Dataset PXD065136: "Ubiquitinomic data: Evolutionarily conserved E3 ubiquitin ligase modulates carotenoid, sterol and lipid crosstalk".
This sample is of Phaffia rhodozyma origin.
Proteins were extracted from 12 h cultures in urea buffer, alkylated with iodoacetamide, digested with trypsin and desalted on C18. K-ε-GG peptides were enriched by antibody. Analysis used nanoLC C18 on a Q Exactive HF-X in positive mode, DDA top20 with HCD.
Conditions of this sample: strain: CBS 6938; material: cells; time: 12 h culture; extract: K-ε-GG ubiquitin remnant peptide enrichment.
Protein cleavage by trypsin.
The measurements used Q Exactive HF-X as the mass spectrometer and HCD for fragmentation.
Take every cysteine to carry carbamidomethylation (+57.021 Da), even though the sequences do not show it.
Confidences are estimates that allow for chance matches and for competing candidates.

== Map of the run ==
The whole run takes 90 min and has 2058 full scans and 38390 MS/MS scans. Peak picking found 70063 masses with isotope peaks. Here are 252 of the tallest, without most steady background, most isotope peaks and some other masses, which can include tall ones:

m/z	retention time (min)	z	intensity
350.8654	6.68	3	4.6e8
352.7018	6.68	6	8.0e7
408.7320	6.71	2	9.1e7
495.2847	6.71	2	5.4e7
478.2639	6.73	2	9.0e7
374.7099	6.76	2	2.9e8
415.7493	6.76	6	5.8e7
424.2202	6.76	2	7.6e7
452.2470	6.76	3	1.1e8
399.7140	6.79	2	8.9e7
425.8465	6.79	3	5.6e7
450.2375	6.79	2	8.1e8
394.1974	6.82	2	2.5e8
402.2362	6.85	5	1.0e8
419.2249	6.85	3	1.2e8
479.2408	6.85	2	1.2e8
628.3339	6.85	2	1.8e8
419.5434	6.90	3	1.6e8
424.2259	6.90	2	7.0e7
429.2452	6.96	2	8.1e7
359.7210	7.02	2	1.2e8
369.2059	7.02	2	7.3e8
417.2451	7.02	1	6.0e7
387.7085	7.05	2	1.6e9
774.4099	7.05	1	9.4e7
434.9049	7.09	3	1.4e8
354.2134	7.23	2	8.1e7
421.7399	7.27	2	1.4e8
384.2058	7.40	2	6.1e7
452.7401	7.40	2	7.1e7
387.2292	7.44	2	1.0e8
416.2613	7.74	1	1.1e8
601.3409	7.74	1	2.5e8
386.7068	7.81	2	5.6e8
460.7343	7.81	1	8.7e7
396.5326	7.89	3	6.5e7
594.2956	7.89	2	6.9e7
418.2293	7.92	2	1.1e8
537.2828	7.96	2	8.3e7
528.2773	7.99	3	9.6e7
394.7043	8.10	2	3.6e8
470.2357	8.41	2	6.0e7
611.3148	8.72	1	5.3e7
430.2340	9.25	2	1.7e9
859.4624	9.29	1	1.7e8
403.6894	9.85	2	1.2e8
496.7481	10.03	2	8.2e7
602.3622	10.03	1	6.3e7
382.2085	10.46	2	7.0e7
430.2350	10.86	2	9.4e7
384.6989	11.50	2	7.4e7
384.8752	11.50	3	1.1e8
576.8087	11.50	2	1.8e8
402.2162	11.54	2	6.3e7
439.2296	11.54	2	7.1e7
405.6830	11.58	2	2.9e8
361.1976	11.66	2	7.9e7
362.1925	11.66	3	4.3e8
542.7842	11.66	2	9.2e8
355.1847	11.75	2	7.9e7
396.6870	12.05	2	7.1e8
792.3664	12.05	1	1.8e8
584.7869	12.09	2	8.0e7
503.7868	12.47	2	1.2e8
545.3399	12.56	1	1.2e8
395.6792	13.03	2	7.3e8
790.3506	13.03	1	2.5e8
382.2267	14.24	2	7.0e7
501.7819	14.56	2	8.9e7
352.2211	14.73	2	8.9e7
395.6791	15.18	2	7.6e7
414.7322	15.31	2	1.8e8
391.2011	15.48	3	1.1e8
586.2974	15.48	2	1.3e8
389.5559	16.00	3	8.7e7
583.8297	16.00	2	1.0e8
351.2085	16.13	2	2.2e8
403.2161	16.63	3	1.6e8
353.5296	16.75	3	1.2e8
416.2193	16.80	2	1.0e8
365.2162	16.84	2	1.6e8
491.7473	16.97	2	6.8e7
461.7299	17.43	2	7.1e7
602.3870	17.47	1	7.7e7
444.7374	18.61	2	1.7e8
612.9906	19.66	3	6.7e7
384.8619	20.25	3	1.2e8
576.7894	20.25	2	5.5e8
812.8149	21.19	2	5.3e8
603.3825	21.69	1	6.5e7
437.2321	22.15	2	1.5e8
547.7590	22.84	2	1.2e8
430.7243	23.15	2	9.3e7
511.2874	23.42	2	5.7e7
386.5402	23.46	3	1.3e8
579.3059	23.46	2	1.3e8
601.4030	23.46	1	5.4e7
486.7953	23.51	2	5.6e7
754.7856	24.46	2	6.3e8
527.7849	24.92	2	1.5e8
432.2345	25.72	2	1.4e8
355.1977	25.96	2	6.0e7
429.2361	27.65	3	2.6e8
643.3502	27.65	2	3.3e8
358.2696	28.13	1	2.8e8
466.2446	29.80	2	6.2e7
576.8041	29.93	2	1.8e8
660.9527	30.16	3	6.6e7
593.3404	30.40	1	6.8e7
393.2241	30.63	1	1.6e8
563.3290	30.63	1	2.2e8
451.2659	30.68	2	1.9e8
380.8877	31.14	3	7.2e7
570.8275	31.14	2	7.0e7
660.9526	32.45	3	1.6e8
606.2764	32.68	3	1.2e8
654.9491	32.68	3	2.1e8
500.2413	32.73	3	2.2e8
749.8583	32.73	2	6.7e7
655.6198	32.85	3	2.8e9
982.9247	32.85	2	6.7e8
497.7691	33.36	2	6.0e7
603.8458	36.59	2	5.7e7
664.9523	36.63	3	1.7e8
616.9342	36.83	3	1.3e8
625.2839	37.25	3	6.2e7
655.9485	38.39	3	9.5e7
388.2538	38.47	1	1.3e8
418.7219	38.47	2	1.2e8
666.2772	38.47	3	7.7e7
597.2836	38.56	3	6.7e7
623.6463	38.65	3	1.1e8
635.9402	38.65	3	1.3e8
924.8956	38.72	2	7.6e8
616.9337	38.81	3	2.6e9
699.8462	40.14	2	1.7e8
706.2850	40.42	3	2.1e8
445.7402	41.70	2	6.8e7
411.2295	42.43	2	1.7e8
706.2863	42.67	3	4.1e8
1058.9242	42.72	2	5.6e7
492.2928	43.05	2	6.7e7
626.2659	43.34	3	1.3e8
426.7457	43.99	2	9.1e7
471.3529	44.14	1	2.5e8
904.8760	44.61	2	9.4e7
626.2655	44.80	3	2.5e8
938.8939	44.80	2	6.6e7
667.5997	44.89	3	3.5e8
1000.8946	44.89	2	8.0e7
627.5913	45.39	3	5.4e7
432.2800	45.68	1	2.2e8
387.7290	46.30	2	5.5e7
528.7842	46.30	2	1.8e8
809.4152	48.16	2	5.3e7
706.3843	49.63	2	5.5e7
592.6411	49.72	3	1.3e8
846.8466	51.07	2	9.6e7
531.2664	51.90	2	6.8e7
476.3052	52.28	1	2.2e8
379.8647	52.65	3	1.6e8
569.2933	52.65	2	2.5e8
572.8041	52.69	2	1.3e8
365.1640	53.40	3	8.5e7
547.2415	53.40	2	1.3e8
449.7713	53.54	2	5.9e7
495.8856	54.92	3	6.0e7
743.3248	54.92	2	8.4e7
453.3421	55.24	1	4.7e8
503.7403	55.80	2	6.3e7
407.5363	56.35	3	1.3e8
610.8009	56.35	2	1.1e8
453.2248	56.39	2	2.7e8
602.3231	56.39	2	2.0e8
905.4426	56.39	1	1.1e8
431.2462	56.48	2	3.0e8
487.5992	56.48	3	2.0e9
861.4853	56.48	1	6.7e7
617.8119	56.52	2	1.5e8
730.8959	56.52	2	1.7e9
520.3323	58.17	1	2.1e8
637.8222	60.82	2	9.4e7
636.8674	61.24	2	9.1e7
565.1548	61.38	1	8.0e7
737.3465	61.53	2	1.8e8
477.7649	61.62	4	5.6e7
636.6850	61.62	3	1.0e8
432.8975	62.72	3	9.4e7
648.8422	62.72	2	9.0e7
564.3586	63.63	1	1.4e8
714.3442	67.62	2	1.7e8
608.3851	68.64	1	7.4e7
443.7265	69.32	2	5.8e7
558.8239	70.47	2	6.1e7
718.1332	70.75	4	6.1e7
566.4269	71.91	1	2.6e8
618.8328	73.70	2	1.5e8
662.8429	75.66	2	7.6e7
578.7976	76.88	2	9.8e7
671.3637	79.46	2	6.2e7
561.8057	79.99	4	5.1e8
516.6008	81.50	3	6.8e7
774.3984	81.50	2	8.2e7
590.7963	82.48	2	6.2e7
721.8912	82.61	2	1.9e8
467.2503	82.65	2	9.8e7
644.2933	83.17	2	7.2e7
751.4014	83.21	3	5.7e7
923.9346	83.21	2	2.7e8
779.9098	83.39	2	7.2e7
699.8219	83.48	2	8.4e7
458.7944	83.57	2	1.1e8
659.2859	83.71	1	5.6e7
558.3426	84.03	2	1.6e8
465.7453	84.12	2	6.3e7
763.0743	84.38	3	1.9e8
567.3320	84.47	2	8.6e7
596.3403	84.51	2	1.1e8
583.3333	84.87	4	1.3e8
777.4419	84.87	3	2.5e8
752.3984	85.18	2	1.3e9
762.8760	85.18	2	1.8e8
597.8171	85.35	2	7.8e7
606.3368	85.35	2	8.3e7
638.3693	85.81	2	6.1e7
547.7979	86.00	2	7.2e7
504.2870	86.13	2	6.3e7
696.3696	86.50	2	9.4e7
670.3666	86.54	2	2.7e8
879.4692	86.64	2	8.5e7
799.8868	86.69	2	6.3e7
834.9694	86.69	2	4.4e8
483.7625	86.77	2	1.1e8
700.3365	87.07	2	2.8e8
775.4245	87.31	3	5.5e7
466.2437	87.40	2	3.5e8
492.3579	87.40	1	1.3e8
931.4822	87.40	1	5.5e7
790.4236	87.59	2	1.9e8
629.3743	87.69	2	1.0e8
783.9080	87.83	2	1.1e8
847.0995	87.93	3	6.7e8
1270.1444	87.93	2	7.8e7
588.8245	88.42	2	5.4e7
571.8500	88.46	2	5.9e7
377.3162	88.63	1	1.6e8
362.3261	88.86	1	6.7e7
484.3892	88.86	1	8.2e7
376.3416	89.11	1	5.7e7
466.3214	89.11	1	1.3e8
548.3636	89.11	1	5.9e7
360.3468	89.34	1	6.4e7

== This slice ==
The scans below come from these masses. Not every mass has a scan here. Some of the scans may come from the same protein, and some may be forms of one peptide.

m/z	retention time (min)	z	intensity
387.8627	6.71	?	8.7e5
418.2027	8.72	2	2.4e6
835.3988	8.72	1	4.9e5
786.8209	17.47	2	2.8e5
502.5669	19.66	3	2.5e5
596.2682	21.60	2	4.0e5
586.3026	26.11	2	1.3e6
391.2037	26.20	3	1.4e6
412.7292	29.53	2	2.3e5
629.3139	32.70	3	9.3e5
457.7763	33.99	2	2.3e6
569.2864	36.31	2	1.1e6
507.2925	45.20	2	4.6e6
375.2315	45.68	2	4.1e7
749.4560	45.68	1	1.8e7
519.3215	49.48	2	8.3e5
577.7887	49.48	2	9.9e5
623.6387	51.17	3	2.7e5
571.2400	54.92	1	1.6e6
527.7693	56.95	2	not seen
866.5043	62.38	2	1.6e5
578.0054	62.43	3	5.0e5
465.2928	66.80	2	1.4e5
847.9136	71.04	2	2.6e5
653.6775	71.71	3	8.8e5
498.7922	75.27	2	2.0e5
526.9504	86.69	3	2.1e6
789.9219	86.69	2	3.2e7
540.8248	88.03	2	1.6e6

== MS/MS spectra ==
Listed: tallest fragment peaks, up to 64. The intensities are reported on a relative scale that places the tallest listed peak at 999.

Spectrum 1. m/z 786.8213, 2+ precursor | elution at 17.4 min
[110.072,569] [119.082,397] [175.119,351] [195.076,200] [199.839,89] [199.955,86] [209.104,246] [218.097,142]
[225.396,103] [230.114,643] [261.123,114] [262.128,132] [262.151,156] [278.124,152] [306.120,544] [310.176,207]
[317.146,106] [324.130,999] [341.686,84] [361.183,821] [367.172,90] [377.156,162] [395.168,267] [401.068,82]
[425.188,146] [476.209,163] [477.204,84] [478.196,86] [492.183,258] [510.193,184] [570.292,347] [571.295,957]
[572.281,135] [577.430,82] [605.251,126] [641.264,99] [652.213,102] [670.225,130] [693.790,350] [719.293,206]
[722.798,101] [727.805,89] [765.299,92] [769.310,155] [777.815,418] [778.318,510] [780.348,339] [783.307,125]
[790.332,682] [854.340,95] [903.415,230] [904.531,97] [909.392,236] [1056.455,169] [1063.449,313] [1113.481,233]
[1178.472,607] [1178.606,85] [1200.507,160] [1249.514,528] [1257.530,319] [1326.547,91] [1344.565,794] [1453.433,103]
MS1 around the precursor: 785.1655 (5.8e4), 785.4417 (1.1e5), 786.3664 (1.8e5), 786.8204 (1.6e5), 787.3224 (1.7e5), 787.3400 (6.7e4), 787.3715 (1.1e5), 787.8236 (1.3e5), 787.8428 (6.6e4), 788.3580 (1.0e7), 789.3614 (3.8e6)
Fragment ions: 175.119: y1 | 361.183: y3 | 476.209: y4 | 605.251: y5 | 719.293: y6 | 790.332: y7 | 903.415: y8 | 1063.449: y9 | 1178.472: y10 | 1249.514: y11 | 693.790: y12²⁺ | 324.130: b3 | 395.168: b4 | 510.193: b5 | 670.225: b6 | 783.307: b7 | 854.340: b8 | 306.120: b3-H2O | 377.156: b4-H2O | 492.183: b5-H2O | 652.213: b6-H2O | 765.299: b7-H2O | 367.172: a4 | 777.815: p-H2O²⁺ | 209.104: HA internal | 110.072: imm(H) | 778.318: p-H2O²⁺ M+1
Possible peptides:
1. EGHADCIANEDGER, probability 0.99
Protein: ER membrane protein complex subunit 1 (A0A0F7SGE8, Phaffia rhodozyma)

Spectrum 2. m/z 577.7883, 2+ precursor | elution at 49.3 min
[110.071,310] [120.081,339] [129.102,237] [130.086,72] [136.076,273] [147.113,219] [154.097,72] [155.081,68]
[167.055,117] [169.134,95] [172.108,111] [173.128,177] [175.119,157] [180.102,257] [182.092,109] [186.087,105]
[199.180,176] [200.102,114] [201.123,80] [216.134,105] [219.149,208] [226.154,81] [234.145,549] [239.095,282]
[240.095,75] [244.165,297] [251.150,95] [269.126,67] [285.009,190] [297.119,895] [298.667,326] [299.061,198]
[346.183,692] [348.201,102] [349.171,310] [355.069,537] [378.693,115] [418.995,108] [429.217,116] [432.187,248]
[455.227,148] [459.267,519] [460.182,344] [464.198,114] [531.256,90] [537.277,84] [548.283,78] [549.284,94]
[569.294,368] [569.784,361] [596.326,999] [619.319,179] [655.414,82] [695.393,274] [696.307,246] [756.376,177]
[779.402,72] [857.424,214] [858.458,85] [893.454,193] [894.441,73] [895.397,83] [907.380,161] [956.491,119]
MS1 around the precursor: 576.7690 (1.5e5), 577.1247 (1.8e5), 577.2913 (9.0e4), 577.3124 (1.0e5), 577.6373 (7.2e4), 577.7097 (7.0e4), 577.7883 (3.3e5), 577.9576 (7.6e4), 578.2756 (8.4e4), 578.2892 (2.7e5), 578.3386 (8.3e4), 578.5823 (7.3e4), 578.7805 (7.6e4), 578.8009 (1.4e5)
Fragment ions: 175.119: y1 | 346.183: y4 | 459.267: y5 | 596.326: y6 | 298.667: y6²⁺ | 695.393: y7 | 348.201: y7²⁺ | 858.458: y8 | 297.119: b3 | 460.182: b4 | 696.307: b6 | 269.126: a3 | 432.187: a4 | 110.071: imm(H) | 136.076: imm(Y)
Possible peptides:
1. (-17.03)-QGQYVHLGGGR, probability 0.99
Protein: ER membrane protein complex subunit 1 (A0A0F7SGE8, Phaffia rhodozyma)

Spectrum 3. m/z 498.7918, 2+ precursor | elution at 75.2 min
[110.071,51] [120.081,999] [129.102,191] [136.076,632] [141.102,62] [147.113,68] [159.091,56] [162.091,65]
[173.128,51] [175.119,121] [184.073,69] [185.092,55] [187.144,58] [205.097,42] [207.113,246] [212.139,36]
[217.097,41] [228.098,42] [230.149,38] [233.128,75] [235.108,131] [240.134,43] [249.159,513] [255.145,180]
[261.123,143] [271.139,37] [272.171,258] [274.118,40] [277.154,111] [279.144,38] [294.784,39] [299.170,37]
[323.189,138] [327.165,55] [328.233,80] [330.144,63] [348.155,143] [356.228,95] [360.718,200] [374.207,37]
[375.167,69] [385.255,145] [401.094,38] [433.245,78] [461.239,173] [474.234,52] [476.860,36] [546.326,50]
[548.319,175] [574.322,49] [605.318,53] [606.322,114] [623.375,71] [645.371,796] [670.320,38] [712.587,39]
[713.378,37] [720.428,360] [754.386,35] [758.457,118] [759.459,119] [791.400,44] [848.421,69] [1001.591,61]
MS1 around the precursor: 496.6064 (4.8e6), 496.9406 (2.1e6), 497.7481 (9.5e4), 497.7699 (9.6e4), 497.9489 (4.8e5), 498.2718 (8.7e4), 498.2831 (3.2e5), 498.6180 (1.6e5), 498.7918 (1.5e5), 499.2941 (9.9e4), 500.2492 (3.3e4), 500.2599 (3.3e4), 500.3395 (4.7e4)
Fragment ions: 147.113: y1 | 623.375: y5 | 720.428: y6 | 360.718: y6²⁺ | 277.154: b2 | 374.207: b3 | 461.239: b4 | 129.102: y1-H2O | 249.159: a2 | 433.245: a4 | 330.144: PSY-H2O internal | 348.155: PSY internal | 574.322: PSYLL internal | 136.076: imm(Y)
Possible peptides:
1. YLPSYLLK, probability 0.95
Protein: ER membrane protein complex subunit 1 (A0A0F7SGE8, Phaffia rhodozyma)

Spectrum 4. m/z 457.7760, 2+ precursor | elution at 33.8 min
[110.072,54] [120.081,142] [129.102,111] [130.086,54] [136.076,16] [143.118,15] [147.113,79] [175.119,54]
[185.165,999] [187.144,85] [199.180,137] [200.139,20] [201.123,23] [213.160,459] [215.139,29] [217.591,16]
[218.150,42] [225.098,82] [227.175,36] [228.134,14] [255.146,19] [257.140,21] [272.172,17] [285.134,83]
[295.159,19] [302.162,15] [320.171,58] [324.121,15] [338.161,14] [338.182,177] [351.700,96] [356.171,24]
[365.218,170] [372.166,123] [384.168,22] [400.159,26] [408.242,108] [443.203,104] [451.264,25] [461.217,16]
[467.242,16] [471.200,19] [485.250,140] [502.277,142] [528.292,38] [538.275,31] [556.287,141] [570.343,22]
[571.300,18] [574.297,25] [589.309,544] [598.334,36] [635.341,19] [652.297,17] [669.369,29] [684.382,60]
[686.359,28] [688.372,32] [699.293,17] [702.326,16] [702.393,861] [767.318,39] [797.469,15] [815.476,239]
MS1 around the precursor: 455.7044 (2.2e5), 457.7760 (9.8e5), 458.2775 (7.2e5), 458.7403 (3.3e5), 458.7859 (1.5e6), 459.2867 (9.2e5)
Fragment ions: 147.113: y1 | 218.150: y2 | 365.218: y3 | 502.277: y4 | 589.309: y5 | 295.159: y5²⁺ | 702.393: y6 | 351.700: y6²⁺ | 815.476: y7 | 408.242: y7²⁺ | 213.160: b2 | 129.102: y1-H2O | 130.086: y1-NH3 | 200.139: y2-H2O | 201.123: y2-NH3 | 485.250: y4-NH3 | 571.300: y5-H2O | 684.382: y6-H2O | 797.469: y7-H2O | 185.165: a2 | 199.180: LI-CO internal | 225.098: SH internal | 227.175: LI internal | 257.140: HF-CO internal | 285.134: HF internal | 320.171: ISH-H2O internal | 338.182: ISH internal | 356.171: HFA internal | 372.166: SHF internal | 443.203: SHFA internal | 451.264: LISH internal | 110.072: imm(H) | 120.081: imm(F)
Possible peptides:
1. VLISHFAK, probability 0.99
Protein: ER membrane protein complex subunit 1 (A0A0F7SGE8, Phaffia rhodozyma)

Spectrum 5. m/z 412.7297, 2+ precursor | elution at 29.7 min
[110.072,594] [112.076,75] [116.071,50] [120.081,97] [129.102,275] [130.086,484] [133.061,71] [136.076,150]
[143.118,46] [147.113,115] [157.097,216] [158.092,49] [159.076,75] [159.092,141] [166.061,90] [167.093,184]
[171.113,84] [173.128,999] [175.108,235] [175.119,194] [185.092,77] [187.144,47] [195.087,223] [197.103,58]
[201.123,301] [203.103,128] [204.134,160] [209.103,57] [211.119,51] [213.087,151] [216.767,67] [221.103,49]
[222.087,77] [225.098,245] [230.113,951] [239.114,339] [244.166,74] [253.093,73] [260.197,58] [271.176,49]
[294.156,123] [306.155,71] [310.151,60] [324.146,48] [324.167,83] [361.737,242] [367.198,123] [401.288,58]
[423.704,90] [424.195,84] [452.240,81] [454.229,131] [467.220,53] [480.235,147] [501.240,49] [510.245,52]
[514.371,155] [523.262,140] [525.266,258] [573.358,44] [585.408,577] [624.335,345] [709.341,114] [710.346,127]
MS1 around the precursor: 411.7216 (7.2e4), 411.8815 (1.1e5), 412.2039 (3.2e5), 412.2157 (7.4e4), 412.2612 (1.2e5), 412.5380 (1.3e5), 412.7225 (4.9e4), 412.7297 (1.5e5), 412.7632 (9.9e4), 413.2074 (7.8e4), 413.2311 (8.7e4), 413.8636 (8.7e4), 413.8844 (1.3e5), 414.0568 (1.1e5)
Fragment ions: 147.113: y1 | 204.134: y2 | 367.198: y3 | 454.229: y4 | 525.266: y5 | 624.335: y6 | 201.123: b2 | 129.102: y1-H2O | 130.086: y1-NH3 | 173.128: a2 | 136.076: imm(Y)
Possible peptides:
1. SLVASYGK, probability 0.99
Protein: ER membrane protein complex subunit 1 (A0A0F7SGE8, Phaffia rhodozyma)

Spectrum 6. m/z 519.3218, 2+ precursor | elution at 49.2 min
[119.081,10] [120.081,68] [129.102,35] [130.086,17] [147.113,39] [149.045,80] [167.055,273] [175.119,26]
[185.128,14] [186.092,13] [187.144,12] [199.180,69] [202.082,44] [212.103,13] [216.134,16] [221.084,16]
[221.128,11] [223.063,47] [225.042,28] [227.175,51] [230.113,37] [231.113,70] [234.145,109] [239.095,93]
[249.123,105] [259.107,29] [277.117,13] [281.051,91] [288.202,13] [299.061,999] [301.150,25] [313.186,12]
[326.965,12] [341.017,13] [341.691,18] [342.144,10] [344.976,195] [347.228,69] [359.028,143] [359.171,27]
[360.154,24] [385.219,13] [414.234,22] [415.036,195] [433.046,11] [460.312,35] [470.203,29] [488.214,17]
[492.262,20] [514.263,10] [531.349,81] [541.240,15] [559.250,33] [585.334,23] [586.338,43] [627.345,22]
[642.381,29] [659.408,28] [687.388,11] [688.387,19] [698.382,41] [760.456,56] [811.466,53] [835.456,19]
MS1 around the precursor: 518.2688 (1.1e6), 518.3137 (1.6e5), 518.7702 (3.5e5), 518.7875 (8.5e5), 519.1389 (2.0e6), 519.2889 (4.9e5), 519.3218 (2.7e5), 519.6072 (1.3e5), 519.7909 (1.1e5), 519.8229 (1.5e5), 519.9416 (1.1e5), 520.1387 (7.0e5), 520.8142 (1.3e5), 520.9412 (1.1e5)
Fragment ions: 147.113: y1 | 385.219: y3 | 514.263: y4 | 627.345: y5 | 698.382: y6 | 811.466: y7 | 227.175: b2 | 129.102: y1-H2O | 130.086: y1-NH3 | 249.123: y4-NH3²⁺ | 199.180: a2
Possible peptides:
1. LLLAIEHTK, probability 0.90
Protein: ER membrane protein complex subunit 1 (A0A0F7SGE8, Phaffia rhodozyma)
Looks chimeric with: EFTQAIISK (2+, m/z 518.79): 234.145: y2 | 277.117: b2 | 347.228: y3 | 460.312: y4 | 531.349: y5 | 659.408: y6 | 760.456: y7

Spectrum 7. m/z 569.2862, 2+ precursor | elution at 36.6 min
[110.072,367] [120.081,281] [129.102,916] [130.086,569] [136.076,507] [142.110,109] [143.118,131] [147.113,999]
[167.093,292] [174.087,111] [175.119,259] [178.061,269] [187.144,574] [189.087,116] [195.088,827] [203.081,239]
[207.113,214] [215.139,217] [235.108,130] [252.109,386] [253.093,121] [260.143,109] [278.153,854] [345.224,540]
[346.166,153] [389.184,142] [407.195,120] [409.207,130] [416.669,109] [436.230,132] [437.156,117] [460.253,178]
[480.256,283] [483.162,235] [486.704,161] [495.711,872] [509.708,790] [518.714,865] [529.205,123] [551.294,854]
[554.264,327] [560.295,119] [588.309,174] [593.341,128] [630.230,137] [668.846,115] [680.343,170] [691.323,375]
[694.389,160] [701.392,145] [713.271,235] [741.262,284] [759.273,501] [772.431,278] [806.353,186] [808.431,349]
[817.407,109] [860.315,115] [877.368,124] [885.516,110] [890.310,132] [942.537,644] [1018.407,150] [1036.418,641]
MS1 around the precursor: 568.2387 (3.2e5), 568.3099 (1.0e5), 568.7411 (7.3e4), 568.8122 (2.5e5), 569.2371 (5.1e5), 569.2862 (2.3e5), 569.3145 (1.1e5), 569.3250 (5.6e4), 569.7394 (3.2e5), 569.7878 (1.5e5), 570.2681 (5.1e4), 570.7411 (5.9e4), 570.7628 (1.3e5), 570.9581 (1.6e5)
Fragment ions: 175.119: y1 | 480.256: y4 | 593.341: y5 | 694.389: y6 | 808.431: y7 | 174.087: a2 | 120.081: imm(F)
Possible peptides:
1. NSQNTITGFR, probability 0.90
Protein: ER membrane protein complex subunit 1 (A0A0F7SGE8, Phaffia rhodozyma)

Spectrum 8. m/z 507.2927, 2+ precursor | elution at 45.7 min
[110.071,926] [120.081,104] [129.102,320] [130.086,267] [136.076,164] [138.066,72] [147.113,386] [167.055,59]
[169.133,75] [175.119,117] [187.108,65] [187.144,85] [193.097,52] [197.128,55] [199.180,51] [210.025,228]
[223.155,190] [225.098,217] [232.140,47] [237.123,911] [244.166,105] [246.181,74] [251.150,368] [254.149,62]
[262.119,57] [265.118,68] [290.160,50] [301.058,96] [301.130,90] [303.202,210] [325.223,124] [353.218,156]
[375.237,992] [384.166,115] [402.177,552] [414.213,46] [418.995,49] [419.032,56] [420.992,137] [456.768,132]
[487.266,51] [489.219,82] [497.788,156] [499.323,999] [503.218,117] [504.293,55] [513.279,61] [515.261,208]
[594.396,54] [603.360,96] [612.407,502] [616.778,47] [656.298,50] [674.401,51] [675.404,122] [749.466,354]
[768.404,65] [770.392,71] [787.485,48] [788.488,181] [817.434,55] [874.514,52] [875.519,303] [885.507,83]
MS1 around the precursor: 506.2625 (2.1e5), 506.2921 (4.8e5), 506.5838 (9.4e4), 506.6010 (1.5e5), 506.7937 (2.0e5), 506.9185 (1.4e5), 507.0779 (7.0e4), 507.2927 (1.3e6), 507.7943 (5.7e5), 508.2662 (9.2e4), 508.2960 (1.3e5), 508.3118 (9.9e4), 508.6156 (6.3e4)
Fragment ions: 147.113: y1 | 246.181: y2 | 303.202: y3 | 499.323: y5 | 612.407: y6 | 749.466: y7 | 375.237: y7²⁺ | 456.768: y8²⁺ | 265.118: b2 | 402.177: b3 | 515.261: b4 | 768.404: b7 | 129.102: y1-H2O | 130.086: y1-NH3 | 384.166: b3-H2O | 237.123: a2 | 487.266: a4 | 169.133: PV-CO internal | 197.128: PV internal | 223.155: HL-CO internal | 251.150: HL internal | 254.149: PVG internal | 301.130: YH internal | 353.218: PVGV internal | 414.213: YHL internal | 110.071: imm(H) | 136.076: imm(Y)
Possible peptides:
1. TYHLPVGVK, probability 0.99
Protein: ER membrane protein complex subunit 1 (A0A0F7SGE8, Phaffia rhodozyma)

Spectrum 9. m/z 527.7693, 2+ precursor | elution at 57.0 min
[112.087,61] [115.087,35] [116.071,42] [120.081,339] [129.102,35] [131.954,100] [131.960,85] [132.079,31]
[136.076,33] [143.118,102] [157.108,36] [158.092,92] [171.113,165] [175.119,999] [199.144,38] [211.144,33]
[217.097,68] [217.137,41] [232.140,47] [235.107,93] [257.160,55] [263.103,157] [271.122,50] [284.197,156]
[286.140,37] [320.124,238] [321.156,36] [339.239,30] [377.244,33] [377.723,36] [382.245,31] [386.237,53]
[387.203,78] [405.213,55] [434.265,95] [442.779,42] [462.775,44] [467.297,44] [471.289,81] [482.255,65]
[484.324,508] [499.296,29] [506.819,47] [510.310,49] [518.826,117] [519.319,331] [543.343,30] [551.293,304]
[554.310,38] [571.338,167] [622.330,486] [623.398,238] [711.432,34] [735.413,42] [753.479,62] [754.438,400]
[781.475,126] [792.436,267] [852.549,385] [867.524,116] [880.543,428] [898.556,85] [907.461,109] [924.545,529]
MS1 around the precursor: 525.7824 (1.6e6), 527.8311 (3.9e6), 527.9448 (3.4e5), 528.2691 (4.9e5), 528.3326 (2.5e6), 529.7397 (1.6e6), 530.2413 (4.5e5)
Fragment ions: 175.119: y1 | 551.293: y5 | 622.330: y6 | 735.413: y7 | 792.436: y8 | 907.461: y9 | 263.103: b2 | 320.124: b3 | 157.108: y1-H2O | 158.092: y1-NH3 | 321.156: y2-NH3 | 235.107: a2 | 286.140: DGL internal | 112.087: imm(R-NH3) | 120.081: imm(F) | 136.076: imm(Y)
Possible peptides:
1. FDGLAGGVYR, probability 0.99
Protein: ER membrane protein complex subunit 1 (A0A0F7SGE8, Phaffia rhodozyma)

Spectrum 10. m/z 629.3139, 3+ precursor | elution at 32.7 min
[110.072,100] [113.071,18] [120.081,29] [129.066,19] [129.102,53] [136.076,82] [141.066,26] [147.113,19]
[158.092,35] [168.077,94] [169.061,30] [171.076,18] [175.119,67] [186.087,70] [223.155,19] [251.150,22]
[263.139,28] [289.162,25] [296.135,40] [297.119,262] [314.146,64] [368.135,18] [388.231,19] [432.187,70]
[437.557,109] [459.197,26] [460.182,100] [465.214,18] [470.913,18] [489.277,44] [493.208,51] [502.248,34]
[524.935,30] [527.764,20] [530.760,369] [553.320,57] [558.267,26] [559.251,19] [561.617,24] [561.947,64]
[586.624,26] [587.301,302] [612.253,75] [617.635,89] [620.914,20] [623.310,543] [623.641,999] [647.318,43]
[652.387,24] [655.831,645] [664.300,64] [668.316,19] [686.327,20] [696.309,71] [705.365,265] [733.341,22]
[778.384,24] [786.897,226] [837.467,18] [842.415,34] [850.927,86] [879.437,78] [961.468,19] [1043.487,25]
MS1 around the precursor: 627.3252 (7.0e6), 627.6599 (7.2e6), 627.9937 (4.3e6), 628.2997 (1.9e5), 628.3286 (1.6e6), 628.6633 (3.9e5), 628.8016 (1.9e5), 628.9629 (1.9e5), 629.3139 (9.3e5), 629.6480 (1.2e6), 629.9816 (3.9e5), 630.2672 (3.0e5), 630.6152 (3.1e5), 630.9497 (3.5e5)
Fragment ions: 175.119: y1 | 289.162: y3 | 388.231: y4 | 489.277: y5 | 733.341: y7 | 502.248: y10²⁺ | 530.760: y11²⁺ | 587.301: y12²⁺ | 655.831: y13²⁺ | 705.365: y14²⁺ | 786.897: y15²⁺ | 524.935: y15³⁺ | 850.927: y16²⁺ | 879.437: y17²⁺ | 586.624: y17³⁺ | 186.087: b2 | 314.146: b3 | 1043.487: y11-NH3 | 647.318: y13-NH3²⁺ | 778.384: y15-NH3²⁺ | 842.415: y16-NH3²⁺ | 168.077: b2-H2O | 169.061: b2-NH3 | 296.135: b3-H2O | 297.119: b3-NH3 | 459.197: b4-H2O | 460.182: b4-NH3 | 558.267: b5-H2O | 559.251: b5-NH3 | 696.309: b6-NH3 | 158.092: a2 | 623.310: p-H2O³⁺ | 623.641: p-NH3³⁺ | 223.155: HL-CO internal | 251.150: HL internal | 263.139: YV internal | 110.072: imm(H) | 136.076: imm(Y)
Possible peptides:
1. QGQYVHLGGGRDETVGGR, probability 0.99
Protein: ER membrane protein complex subunit 1 (A0A0F7SGE8, Phaffia rhodozyma)

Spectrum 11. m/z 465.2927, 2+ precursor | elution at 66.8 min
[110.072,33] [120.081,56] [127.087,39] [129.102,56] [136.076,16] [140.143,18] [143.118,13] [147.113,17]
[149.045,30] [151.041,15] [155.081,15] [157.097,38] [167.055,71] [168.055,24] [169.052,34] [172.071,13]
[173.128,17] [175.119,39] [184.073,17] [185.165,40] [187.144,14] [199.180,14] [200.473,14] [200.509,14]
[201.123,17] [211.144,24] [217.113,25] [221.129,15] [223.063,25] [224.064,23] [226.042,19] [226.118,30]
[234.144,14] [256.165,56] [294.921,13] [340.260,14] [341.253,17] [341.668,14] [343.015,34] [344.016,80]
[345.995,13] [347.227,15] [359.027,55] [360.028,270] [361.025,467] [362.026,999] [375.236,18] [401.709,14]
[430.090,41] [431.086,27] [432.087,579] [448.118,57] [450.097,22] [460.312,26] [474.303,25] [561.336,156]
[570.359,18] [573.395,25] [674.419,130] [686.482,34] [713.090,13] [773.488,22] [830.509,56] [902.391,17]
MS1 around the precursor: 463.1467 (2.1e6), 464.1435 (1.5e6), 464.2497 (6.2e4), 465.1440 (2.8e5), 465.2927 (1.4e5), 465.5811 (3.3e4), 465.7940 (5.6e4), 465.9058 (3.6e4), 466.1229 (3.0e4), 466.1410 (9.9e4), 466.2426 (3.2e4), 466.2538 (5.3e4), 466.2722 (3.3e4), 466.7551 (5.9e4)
Fragment ions: 175.119: y1 | 375.236: y3 | 474.303: y4 | 561.336: y5 | 674.419: y6 | 773.488: y7 | 830.509: y8 | 157.097: b2 | 256.165: b3 | 129.102: a2
Possible peptides:
1. VGVISVLSR, probability 0.90
Protein: ER membrane protein complex subunit 1 (A0A0F7SGE8, Phaffia rhodozyma)

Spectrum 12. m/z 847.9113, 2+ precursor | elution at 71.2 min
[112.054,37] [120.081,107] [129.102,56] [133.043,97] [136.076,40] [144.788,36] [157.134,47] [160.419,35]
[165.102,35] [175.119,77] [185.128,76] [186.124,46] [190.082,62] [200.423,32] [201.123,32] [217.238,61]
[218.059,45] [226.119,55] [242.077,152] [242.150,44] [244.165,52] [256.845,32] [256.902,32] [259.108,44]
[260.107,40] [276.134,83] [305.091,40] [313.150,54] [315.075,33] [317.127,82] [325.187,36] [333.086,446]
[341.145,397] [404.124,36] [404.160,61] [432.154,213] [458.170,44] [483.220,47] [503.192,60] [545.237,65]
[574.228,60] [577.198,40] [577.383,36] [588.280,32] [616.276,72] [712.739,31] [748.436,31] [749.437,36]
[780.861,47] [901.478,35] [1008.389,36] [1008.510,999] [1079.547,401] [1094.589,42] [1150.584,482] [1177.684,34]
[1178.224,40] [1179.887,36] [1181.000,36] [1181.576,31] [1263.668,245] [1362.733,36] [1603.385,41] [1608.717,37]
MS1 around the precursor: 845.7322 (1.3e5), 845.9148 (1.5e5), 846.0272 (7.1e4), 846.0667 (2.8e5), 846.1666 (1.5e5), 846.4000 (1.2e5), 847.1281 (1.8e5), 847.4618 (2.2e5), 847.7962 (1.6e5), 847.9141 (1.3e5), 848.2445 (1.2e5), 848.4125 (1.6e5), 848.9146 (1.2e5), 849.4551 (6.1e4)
Fragment ions: 175.119: y1 | 1008.510: y9 | 1079.547: y10 | 1150.584: y11 | 1263.668: y12 | 1362.733: y13 | 333.086: b3 | 432.154: b4 | 545.237: b5 | 616.276: b6 | 315.075: b3-H2O | 305.091: a3 | 404.160: a4 | 588.280: a6 | 157.134: IA-CO internal | 185.128: IA internal | 218.059: GC internal | 260.107: CV internal | 317.127: GCV internal | 120.081: imm(F) | 133.043: imm(C(cam))
Possible peptides:
1. DGCVIAAPSSFTSVQR, probability 0.90
Protein: ER membrane protein complex subunit 1 (A0A0F7SGE8, Phaffia rhodozyma)

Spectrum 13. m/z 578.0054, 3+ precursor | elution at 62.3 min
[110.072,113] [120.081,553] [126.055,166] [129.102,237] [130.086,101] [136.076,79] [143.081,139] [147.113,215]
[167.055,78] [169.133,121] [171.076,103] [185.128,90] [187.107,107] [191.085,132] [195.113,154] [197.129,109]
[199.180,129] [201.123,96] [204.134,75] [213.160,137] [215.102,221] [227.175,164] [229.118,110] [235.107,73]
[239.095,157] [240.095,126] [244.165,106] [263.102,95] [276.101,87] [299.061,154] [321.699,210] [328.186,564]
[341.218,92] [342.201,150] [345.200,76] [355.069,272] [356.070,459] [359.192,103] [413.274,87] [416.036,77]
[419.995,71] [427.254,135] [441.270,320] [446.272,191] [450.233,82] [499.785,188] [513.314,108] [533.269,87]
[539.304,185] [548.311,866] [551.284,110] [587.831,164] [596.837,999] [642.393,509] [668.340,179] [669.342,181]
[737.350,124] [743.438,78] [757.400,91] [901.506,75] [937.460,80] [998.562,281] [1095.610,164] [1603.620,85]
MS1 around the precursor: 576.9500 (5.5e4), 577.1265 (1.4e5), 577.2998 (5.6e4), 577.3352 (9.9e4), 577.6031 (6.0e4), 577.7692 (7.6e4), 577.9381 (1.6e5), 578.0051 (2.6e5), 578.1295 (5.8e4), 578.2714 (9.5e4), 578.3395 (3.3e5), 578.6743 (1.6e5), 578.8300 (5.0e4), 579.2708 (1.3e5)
Fragment ions: 147.113: y1 | 446.272: y3 | 642.393: y5 | 321.699: y5²⁺ | 743.438: y6 | 901.506: y8 | 998.562: y9 | 499.785: y9²⁺ | 1095.610: y10 | 548.311: y10²⁺ | 596.837: y11²⁺ | 215.102: b2 | 328.186: b3 | 441.270: b4 | 129.102: y1-H2O | 130.086: y1-NH3 | 539.304: y10-H2O²⁺ | 587.831: y11-H2O²⁺ | 187.107: a2 | 413.274: a4 | 169.133: VP-CO internal | 195.113: PP internal | 197.129: VP internal | 199.180: IL-CO internal | 201.123: DI-CO internal | 213.160: LV internal | 227.175: IL internal | 229.118: DI internal | 342.201: DIL internal | 450.233: PPPSA internal | 551.284: PPPSAT internal
Possible peptides:
1. VDILVPPPSATPVGK(+114.04)K, probability 0.98
Protein: ER membrane protein complex subunit 1 (A0A0F7SGE8, Phaffia rhodozyma)

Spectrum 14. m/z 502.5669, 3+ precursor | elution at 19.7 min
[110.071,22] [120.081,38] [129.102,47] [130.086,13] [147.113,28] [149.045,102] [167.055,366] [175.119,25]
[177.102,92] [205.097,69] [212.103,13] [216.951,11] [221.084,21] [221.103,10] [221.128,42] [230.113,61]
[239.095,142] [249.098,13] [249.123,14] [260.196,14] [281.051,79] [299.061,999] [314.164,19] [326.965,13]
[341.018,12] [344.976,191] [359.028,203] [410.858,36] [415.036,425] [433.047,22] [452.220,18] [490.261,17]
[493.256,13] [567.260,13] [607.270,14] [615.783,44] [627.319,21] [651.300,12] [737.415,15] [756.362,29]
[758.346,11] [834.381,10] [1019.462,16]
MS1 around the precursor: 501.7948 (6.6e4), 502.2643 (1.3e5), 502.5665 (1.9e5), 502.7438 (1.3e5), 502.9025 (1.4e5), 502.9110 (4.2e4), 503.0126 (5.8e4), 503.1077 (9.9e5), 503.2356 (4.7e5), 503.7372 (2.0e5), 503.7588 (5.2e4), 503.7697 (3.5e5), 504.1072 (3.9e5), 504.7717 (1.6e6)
Fragment ions: 147.113: y1 | 834.381: y7 | 1019.462: y9 | 567.260: y10²⁺ | 615.783: y11²⁺ | 410.858: y11³⁺ | 651.300: y12²⁺ | 205.097: b2 | 129.102: y1-H2O | 130.086: y1-NH3 | 607.270: y11-NH3²⁺ | 177.102: a2 | 120.081: imm(F)
Possible peptides:
1. GFAPNGQDEEKADK, probability 0.90
Protein: ER membrane protein complex subunit 1 (A0A0F7SGE8, Phaffia rhodozyma)

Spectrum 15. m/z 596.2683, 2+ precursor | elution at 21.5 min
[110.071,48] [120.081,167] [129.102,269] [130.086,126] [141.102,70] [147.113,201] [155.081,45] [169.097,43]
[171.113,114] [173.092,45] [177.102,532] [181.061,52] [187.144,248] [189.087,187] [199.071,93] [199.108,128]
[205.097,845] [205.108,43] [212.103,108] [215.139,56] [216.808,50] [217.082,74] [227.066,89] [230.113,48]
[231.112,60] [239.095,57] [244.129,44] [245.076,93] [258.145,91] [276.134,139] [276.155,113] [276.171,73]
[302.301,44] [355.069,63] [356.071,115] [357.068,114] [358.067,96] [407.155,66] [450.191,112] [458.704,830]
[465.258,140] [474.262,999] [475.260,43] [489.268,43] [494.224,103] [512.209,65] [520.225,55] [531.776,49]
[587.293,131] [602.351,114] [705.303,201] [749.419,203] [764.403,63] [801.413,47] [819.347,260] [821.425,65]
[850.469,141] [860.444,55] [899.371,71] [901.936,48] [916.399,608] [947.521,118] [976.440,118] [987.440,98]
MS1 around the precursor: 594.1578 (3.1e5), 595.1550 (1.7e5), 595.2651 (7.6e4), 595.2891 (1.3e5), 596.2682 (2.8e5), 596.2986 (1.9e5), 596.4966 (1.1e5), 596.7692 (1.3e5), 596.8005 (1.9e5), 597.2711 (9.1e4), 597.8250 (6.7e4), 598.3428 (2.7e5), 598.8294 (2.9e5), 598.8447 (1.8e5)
Relative to scan 14, this peptide measures about 314.16 Da lighter. The peaks in common include that scan's b2 and y1. Shifted by that mass, divided by the ion's charge: that scan's y7 to 520.225 (y4 here), y9 to 705.303 (y6 here), y11²⁺ to 458.704 (y8²⁺ here), y12²⁺ to 494.224 (y9²⁺ here).
Fragment ions: 147.113: y1 | 276.155: y2 | 520.225: y4 | 705.303: y6 | 819.347: y7 | 916.399: y8 | 458.704: y8²⁺ | 987.440: y9 | 494.224: y9²⁺ | 205.097: b2 | 276.134: b3 | 129.102: y1-H2O | 130.086: y1-NH3 | 258.145: y2-H2O | 450.191: y8-NH3²⁺ | 177.102: a2 | 141.102: AP-CO internal | 169.097: AP internal | 212.103: PN internal | 217.082: DE-CO internal | 227.066: DE-H2O internal | 245.076: DE internal | 512.209: PNGQD internal | 120.081: imm(F)
Possible peptides:
1. GFAPNGQDEEK, probability 0.99
Protein: ER membrane protein complex subunit 1 (A0A0F7SGE8, Phaffia rhodozyma)

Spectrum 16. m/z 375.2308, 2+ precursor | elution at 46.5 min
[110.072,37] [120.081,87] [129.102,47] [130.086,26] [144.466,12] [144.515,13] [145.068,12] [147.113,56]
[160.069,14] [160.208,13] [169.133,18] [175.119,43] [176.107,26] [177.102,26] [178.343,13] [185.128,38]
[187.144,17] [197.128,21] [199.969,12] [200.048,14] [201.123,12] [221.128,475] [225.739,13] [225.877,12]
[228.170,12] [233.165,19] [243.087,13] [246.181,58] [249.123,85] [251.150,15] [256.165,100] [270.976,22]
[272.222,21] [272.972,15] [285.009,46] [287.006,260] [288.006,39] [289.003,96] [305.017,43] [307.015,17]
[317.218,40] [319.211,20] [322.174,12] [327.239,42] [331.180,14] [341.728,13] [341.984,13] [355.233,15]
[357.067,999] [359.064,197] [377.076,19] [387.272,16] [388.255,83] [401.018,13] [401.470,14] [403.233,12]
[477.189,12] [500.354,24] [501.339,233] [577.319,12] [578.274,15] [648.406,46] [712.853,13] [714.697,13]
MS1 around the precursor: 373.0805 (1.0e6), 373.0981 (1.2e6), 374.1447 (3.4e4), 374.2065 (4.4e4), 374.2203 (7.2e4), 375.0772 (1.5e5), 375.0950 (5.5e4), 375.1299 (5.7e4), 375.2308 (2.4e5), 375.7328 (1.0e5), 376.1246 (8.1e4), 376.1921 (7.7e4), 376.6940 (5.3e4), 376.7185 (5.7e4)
Fragment ions: 147.113: y1 | 246.181: y2 | 317.218: y3 | 388.255: y4 | 501.339: y5 | 648.406: y6 | 249.123: b2 | 129.102: y1-H2O | 130.086: y1-NH3 | 228.170: y2-H2O | 221.128: a2 | 256.165: LAA internal | 355.233: LAAV internal | 403.233: FLAA internal | 120.081: imm(F)
Possible peptides:
1. TFLAAVK, probability 0.99
Protein: ER membrane protein complex subunit 1 (A0A0F7SGE8, Phaffia rhodozyma)

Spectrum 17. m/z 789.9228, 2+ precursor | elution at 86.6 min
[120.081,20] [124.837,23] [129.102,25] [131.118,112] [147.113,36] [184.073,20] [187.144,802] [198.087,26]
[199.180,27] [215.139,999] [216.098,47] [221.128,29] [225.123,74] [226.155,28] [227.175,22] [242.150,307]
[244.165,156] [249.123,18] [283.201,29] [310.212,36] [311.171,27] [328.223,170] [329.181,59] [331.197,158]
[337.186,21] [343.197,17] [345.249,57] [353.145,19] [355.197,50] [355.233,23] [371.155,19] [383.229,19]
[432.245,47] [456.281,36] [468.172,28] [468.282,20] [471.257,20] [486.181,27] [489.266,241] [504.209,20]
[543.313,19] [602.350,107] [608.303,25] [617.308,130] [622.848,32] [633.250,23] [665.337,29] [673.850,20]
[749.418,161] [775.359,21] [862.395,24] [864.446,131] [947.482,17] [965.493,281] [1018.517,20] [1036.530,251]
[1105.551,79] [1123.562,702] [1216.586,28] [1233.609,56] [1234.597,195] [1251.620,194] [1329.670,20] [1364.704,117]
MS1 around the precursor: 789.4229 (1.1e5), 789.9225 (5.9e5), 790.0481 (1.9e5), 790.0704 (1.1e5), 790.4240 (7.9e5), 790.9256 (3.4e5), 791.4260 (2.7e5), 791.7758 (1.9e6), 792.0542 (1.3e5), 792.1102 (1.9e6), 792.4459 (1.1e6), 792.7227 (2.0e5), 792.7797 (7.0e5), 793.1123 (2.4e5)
Fragment ions: 147.113: y1 | 244.165: y2 | 331.197: y3 | 432.245: y4 | 489.266: y5 | 602.350: y6 | 749.418: y7 | 864.446: y8 | 965.493: y9 | 1036.530: y10 | 1123.562: y11 | 1251.620: y12 | 1364.704: y13 | 215.139: b2 | 328.223: b3 | 456.281: b4 | 543.313: b5 | 129.102: y1-H2O | 226.155: y2-H2O | 471.257: y5-H2O | 947.482: y9-H2O | 1018.517: y10-H2O | 1105.551: y11-H2O | 1233.609: y12-H2O | 1234.597: y12-NH3 | 617.308: y12-H2O²⁺ | 673.850: y13-H2O²⁺ | 310.212: b3-H2O | 187.144: a2 | 198.087: QS-H2O internal | 199.180: LL-CO internal | 216.098: QS internal | 227.175: LL internal | 242.150: LQ internal | 311.171: LQS-H2O internal | 329.181: LQS internal | 355.233: LLQ internal | 120.081: imm(F)
Possible peptides:
1. TLLQSATDFLGTSPK, probability 0.99
Protein: ER membrane protein complex subunit 1 (A0A0F7SGE8, Phaffia rhodozyma)

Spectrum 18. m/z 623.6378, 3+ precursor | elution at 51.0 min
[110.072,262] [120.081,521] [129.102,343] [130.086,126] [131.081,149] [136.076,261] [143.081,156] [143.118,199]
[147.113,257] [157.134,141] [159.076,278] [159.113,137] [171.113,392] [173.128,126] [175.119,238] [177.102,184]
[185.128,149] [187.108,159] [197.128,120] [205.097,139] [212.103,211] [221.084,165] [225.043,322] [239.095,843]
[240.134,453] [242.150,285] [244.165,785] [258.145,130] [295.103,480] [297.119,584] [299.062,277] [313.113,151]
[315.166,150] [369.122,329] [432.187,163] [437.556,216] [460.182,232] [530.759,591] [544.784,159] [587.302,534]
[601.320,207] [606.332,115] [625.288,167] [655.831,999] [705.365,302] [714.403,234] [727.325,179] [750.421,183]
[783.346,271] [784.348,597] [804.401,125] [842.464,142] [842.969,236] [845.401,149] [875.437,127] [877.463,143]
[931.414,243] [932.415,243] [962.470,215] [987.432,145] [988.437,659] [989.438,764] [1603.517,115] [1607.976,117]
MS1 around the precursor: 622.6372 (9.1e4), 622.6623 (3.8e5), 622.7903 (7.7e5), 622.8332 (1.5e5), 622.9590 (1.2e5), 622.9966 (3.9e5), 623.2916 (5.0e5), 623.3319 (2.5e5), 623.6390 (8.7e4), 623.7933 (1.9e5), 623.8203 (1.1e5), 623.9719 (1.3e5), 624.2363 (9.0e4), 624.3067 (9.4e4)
Relative to scan 10, the neutral mass is about 17.03 Da lighter. Recurring here: that scan's y1, y11²⁺, y12²⁺, y13²⁺ and y14²⁺. Moved by the same mass: that scan's b3 to 297.119.
Fragment ions: 175.119: y1 | 530.759: y11²⁺ | 587.302: y12²⁺ | 655.831: y13²⁺ | 705.365: y14²⁺ | 297.119: b3 | 460.182: b4 | 432.187: a4 | 110.072: imm(H) | 136.076: imm(Y)
Possible peptides:
1. (-17.03)-QGQYVHLGGGRDETVGGR, probability 0.90
Protein: ER membrane protein complex subunit 1 (A0A0F7SGE8, Phaffia rhodozyma)
Looks chimeric with: ASVGFGGSCFQK (2+, m/z 622.79): 147.113: y1 | 159.076: b2 | 258.145: b3 | 315.166: b4 | 783.346: y7 | 987.432: y9

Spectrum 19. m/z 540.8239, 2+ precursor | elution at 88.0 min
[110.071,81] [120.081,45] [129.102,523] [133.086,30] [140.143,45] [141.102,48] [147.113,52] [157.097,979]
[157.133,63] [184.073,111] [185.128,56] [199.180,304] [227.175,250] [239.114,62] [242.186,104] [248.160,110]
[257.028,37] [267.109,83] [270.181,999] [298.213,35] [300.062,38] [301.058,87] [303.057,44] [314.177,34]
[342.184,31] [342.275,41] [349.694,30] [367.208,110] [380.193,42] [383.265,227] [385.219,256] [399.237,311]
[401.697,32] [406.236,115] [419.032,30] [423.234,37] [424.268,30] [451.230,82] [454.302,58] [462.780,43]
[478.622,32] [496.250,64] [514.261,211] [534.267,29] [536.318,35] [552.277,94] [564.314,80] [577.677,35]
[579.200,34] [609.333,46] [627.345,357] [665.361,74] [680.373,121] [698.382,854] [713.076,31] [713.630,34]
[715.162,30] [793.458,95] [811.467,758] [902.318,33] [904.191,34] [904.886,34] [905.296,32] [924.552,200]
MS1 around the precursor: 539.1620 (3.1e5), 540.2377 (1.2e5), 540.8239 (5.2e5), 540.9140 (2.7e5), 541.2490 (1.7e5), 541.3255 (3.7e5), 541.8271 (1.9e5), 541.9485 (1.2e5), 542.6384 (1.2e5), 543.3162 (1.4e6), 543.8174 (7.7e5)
Compared with scan 6, the neutral mass is about 43.00 Da heavier. Shared peaks include scan 6's y1, y3, y4, y5, y6 and y7. Shifted by that mass: that scan's b2 to 270.181.
Fragment ions: 147.113: y1 | 248.160: y2 | 385.219: y3 | 514.261: y4 | 627.345: y5 | 314.177: y5²⁺ | 698.382: y6 | 349.694: y6²⁺ | 811.467: y7 | 406.236: y7²⁺ | 924.552: y8 | 462.780: y8²⁺ | 157.097: b1 | 270.181: b2 | 383.265: b3 | 454.302: b4 | 367.208: y3-H2O | 496.250: y4-H2O | 609.333: y5-H2O | 680.373: y6-H2O | 793.458: y7-H2O | 129.102: a1 | 242.186: a2 | 157.133: LA-CO internal | 185.128: LA internal | 199.180: LL-CO internal | 227.175: LL internal | 239.114: HT internal | 267.109: EH internal | 298.213: LLA internal | 380.193: IEH internal | 451.230: AIEH internal | 110.071: imm(H)
Possible peptides:
1. (+43.01)-LLLAIEHTK, probability 0.90
Protein: ER membrane protein complex subunit 1 (A0A0F7SGE8, Phaffia rhodozyma)

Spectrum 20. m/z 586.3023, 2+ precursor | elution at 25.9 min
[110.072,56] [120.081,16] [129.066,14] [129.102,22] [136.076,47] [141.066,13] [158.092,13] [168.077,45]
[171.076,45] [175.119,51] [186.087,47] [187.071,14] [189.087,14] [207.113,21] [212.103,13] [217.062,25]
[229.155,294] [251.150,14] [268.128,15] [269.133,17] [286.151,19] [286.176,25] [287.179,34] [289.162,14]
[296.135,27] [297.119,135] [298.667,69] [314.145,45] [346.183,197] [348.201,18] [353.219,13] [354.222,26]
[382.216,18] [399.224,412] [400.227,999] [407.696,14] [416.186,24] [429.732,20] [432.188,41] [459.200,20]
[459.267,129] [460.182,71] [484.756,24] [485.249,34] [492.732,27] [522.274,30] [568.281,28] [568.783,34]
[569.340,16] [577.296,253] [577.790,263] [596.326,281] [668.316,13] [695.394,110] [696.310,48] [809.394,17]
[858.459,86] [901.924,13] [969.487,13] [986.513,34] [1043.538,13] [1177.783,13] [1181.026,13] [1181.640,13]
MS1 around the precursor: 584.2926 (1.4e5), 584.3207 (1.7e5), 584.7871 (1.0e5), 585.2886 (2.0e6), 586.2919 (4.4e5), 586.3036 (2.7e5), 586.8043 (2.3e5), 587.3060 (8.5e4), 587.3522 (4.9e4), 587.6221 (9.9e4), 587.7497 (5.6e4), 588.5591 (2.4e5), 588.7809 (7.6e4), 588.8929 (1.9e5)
Against scan 2, this peptide measures about 17.03 Da heavier. Recurring here: scan 2's y1, y4, y5, y6, y6²⁺, y7, y7²⁺ and y8. Moved by the same mass: that scan's b3 to 314.145.
Fragment ions: 175.119: y1 | 289.162: y3 | 346.183: y4 | 459.267: y5 | 596.326: y6 | 298.667: y6²⁺ | 695.394: y7 | 348.201: y7²⁺ | 858.459: y8 | 429.732: y8²⁺ | 986.513: y9 | 1043.538: y10 | 522.274: y10²⁺ | 186.087: b2 | 314.145: b3 | 969.487: y9-NH3 | 485.249: y9-NH3²⁺ | 168.077: b2-H2O | 296.135: b3-H2O | 297.119: b3-NH3 | 459.200: b4-H2O | 460.182: b4-NH3 | 696.310: b6-NH3 | 809.394: b7-NH3 | 158.092: a2 | 286.151: a3 | 577.296: p-H2O²⁺ | 577.790: p-NH3²⁺ | 251.150: HL internal | 110.072: imm(H) | 136.076: imm(Y)
Possible peptides:
1. QGQYVHLGGGR, probability 0.99
Protein: ER membrane protein complex subunit 1 (A0A0F7SGE8, Phaffia rhodozyma)

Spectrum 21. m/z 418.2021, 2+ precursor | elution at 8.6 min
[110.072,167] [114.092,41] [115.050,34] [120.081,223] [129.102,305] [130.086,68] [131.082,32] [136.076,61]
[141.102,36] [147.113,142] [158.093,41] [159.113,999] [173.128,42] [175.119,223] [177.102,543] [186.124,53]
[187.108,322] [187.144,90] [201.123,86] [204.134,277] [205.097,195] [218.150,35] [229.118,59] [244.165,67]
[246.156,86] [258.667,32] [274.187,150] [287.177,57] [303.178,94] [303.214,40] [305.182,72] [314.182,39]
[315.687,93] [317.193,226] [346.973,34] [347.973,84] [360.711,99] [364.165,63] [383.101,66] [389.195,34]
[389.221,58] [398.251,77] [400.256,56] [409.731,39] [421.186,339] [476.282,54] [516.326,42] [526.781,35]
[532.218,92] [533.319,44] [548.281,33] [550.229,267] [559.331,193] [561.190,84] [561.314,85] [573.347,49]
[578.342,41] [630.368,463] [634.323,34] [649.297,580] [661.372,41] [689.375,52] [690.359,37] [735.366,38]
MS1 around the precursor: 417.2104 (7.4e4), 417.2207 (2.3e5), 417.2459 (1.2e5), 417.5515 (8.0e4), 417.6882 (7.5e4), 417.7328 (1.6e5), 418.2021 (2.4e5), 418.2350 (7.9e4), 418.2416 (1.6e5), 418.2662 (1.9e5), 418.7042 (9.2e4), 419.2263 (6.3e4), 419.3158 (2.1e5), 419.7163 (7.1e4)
Fragment ions: 147.113: y1 | 204.134: y2 | 364.165: y3 | 421.186: y4 | 550.229: y5 | 649.297: y6 | 187.108: b2 | 129.102: y1-H2O | 130.086: y1-NH3 | 186.124: y2-H2O | 532.218: y5-H2O | 159.113: a2
Possible peptides:
1. SVVEGCGK, probability 0.99
Protein: ER membrane protein complex subunit 1 (A0A0F7SGE8, Phaffia rhodozyma)

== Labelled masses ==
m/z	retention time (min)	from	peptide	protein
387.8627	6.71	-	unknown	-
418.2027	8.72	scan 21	SVVEGCGK	ER membrane protein complex subunit 1 (A0A0F7SGE8)
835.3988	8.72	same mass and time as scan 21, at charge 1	SVVEGCGK	ER membrane protein complex subunit 1 (A0A0F7SGE8)
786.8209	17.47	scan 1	EGHADCIANEDGER	ER membrane protein complex subunit 1 (A0A0F7SGE8)
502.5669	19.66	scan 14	GFAPNGQDEEKADK	ER membrane protein complex subunit 1 (A0A0F7SGE8)
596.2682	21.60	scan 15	GFAPNGQDEEK	ER membrane protein complex subunit 1 (A0A0F7SGE8)
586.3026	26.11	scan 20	QGQYVHLGGGR	ER membrane protein complex subunit 1 (A0A0F7SGE8)
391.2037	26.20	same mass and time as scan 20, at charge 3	QGQYVHLGGGR	ER membrane protein complex subunit 1 (A0A0F7SGE8)
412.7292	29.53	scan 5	SLVASYGK	ER membrane protein complex subunit 1 (A0A0F7SGE8)
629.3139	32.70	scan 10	QGQYVHLGGGRDETVGGR	ER membrane protein complex subunit 1 (A0A0F7SGE8)
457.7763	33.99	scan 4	VLISHFAK	ER membrane protein complex subunit 1 (A0A0F7SGE8)
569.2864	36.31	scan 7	NSQNTITGFR	ER membrane protein complex subunit 1 (A0A0F7SGE8)
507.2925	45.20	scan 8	TYHLPVGVK	ER membrane protein complex subunit 1 (A0A0F7SGE8)
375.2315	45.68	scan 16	TFLAAVK	ER membrane protein complex subunit 1 (A0A0F7SGE8)
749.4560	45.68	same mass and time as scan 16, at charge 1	TFLAAVK	ER membrane protein complex subunit 1 (A0A0F7SGE8)
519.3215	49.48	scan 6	LLLAIEHTK	ER membrane protein complex subunit 1 (A0A0F7SGE8)
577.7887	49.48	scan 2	(-17.03)-QGQYVHLGGGR	ER membrane protein complex subunit 1 (A0A0F7SGE8)
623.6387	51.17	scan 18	(-17.03)-QGQYVHLGGGRDETVGGR	ER membrane protein complex subunit 1 (A0A0F7SGE8)
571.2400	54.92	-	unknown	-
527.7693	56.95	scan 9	FDGLAGGVYR	ER membrane protein complex subunit 1 (A0A0F7SGE8)
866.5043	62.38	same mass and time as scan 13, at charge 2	VDILVPPPSATPVGK(+114.04)K	ER membrane protein complex subunit 1 (A0A0F7SGE8)
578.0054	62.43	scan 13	VDILVPPPSATPVGK(+114.04)K	ER membrane protein complex subunit 1 (A0A0F7SGE8)
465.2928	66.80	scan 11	VGVISVLSR	ER membrane protein complex subunit 1 (A0A0F7SGE8)
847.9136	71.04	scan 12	DGCVIAAPSSFTSVQR	ER membrane protein complex subunit 1 (A0A0F7SGE8)
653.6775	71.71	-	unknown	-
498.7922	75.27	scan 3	YLPSYLLK	ER membrane protein complex subunit 1 (A0A0F7SGE8)
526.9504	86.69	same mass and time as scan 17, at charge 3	TLLQSATDFLGTSPK	ER membrane protein complex subunit 1 (A0A0F7SGE8)
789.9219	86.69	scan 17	TLLQSATDFLGTSPK	ER membrane protein complex subunit 1 (A0A0F7SGE8)
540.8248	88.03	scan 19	(+43.01)-LLLAIEHTK	ER membrane protein complex subunit 1 (A0A0F7SGE8)

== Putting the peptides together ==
- Scans 1, 2, 3, 4, 5, 6, 7, 8, 9, 10, 11, 12, 13, 14, 15, 16, 17, 18, 19, 20 and 21: 18 peptides of ER membrane protein complex subunit 1 (A0A0F7SGE8, Phaffia rhodozyma). These scans cover residues 26-39, 65-74, 110-125, 163-193, 233-246, 267-284, 289-296, 328-336, 368-377, 385-392, 560-566, 984-992, 1012-1019, 1232-1239 and 1359-1367 of its 1514 residues.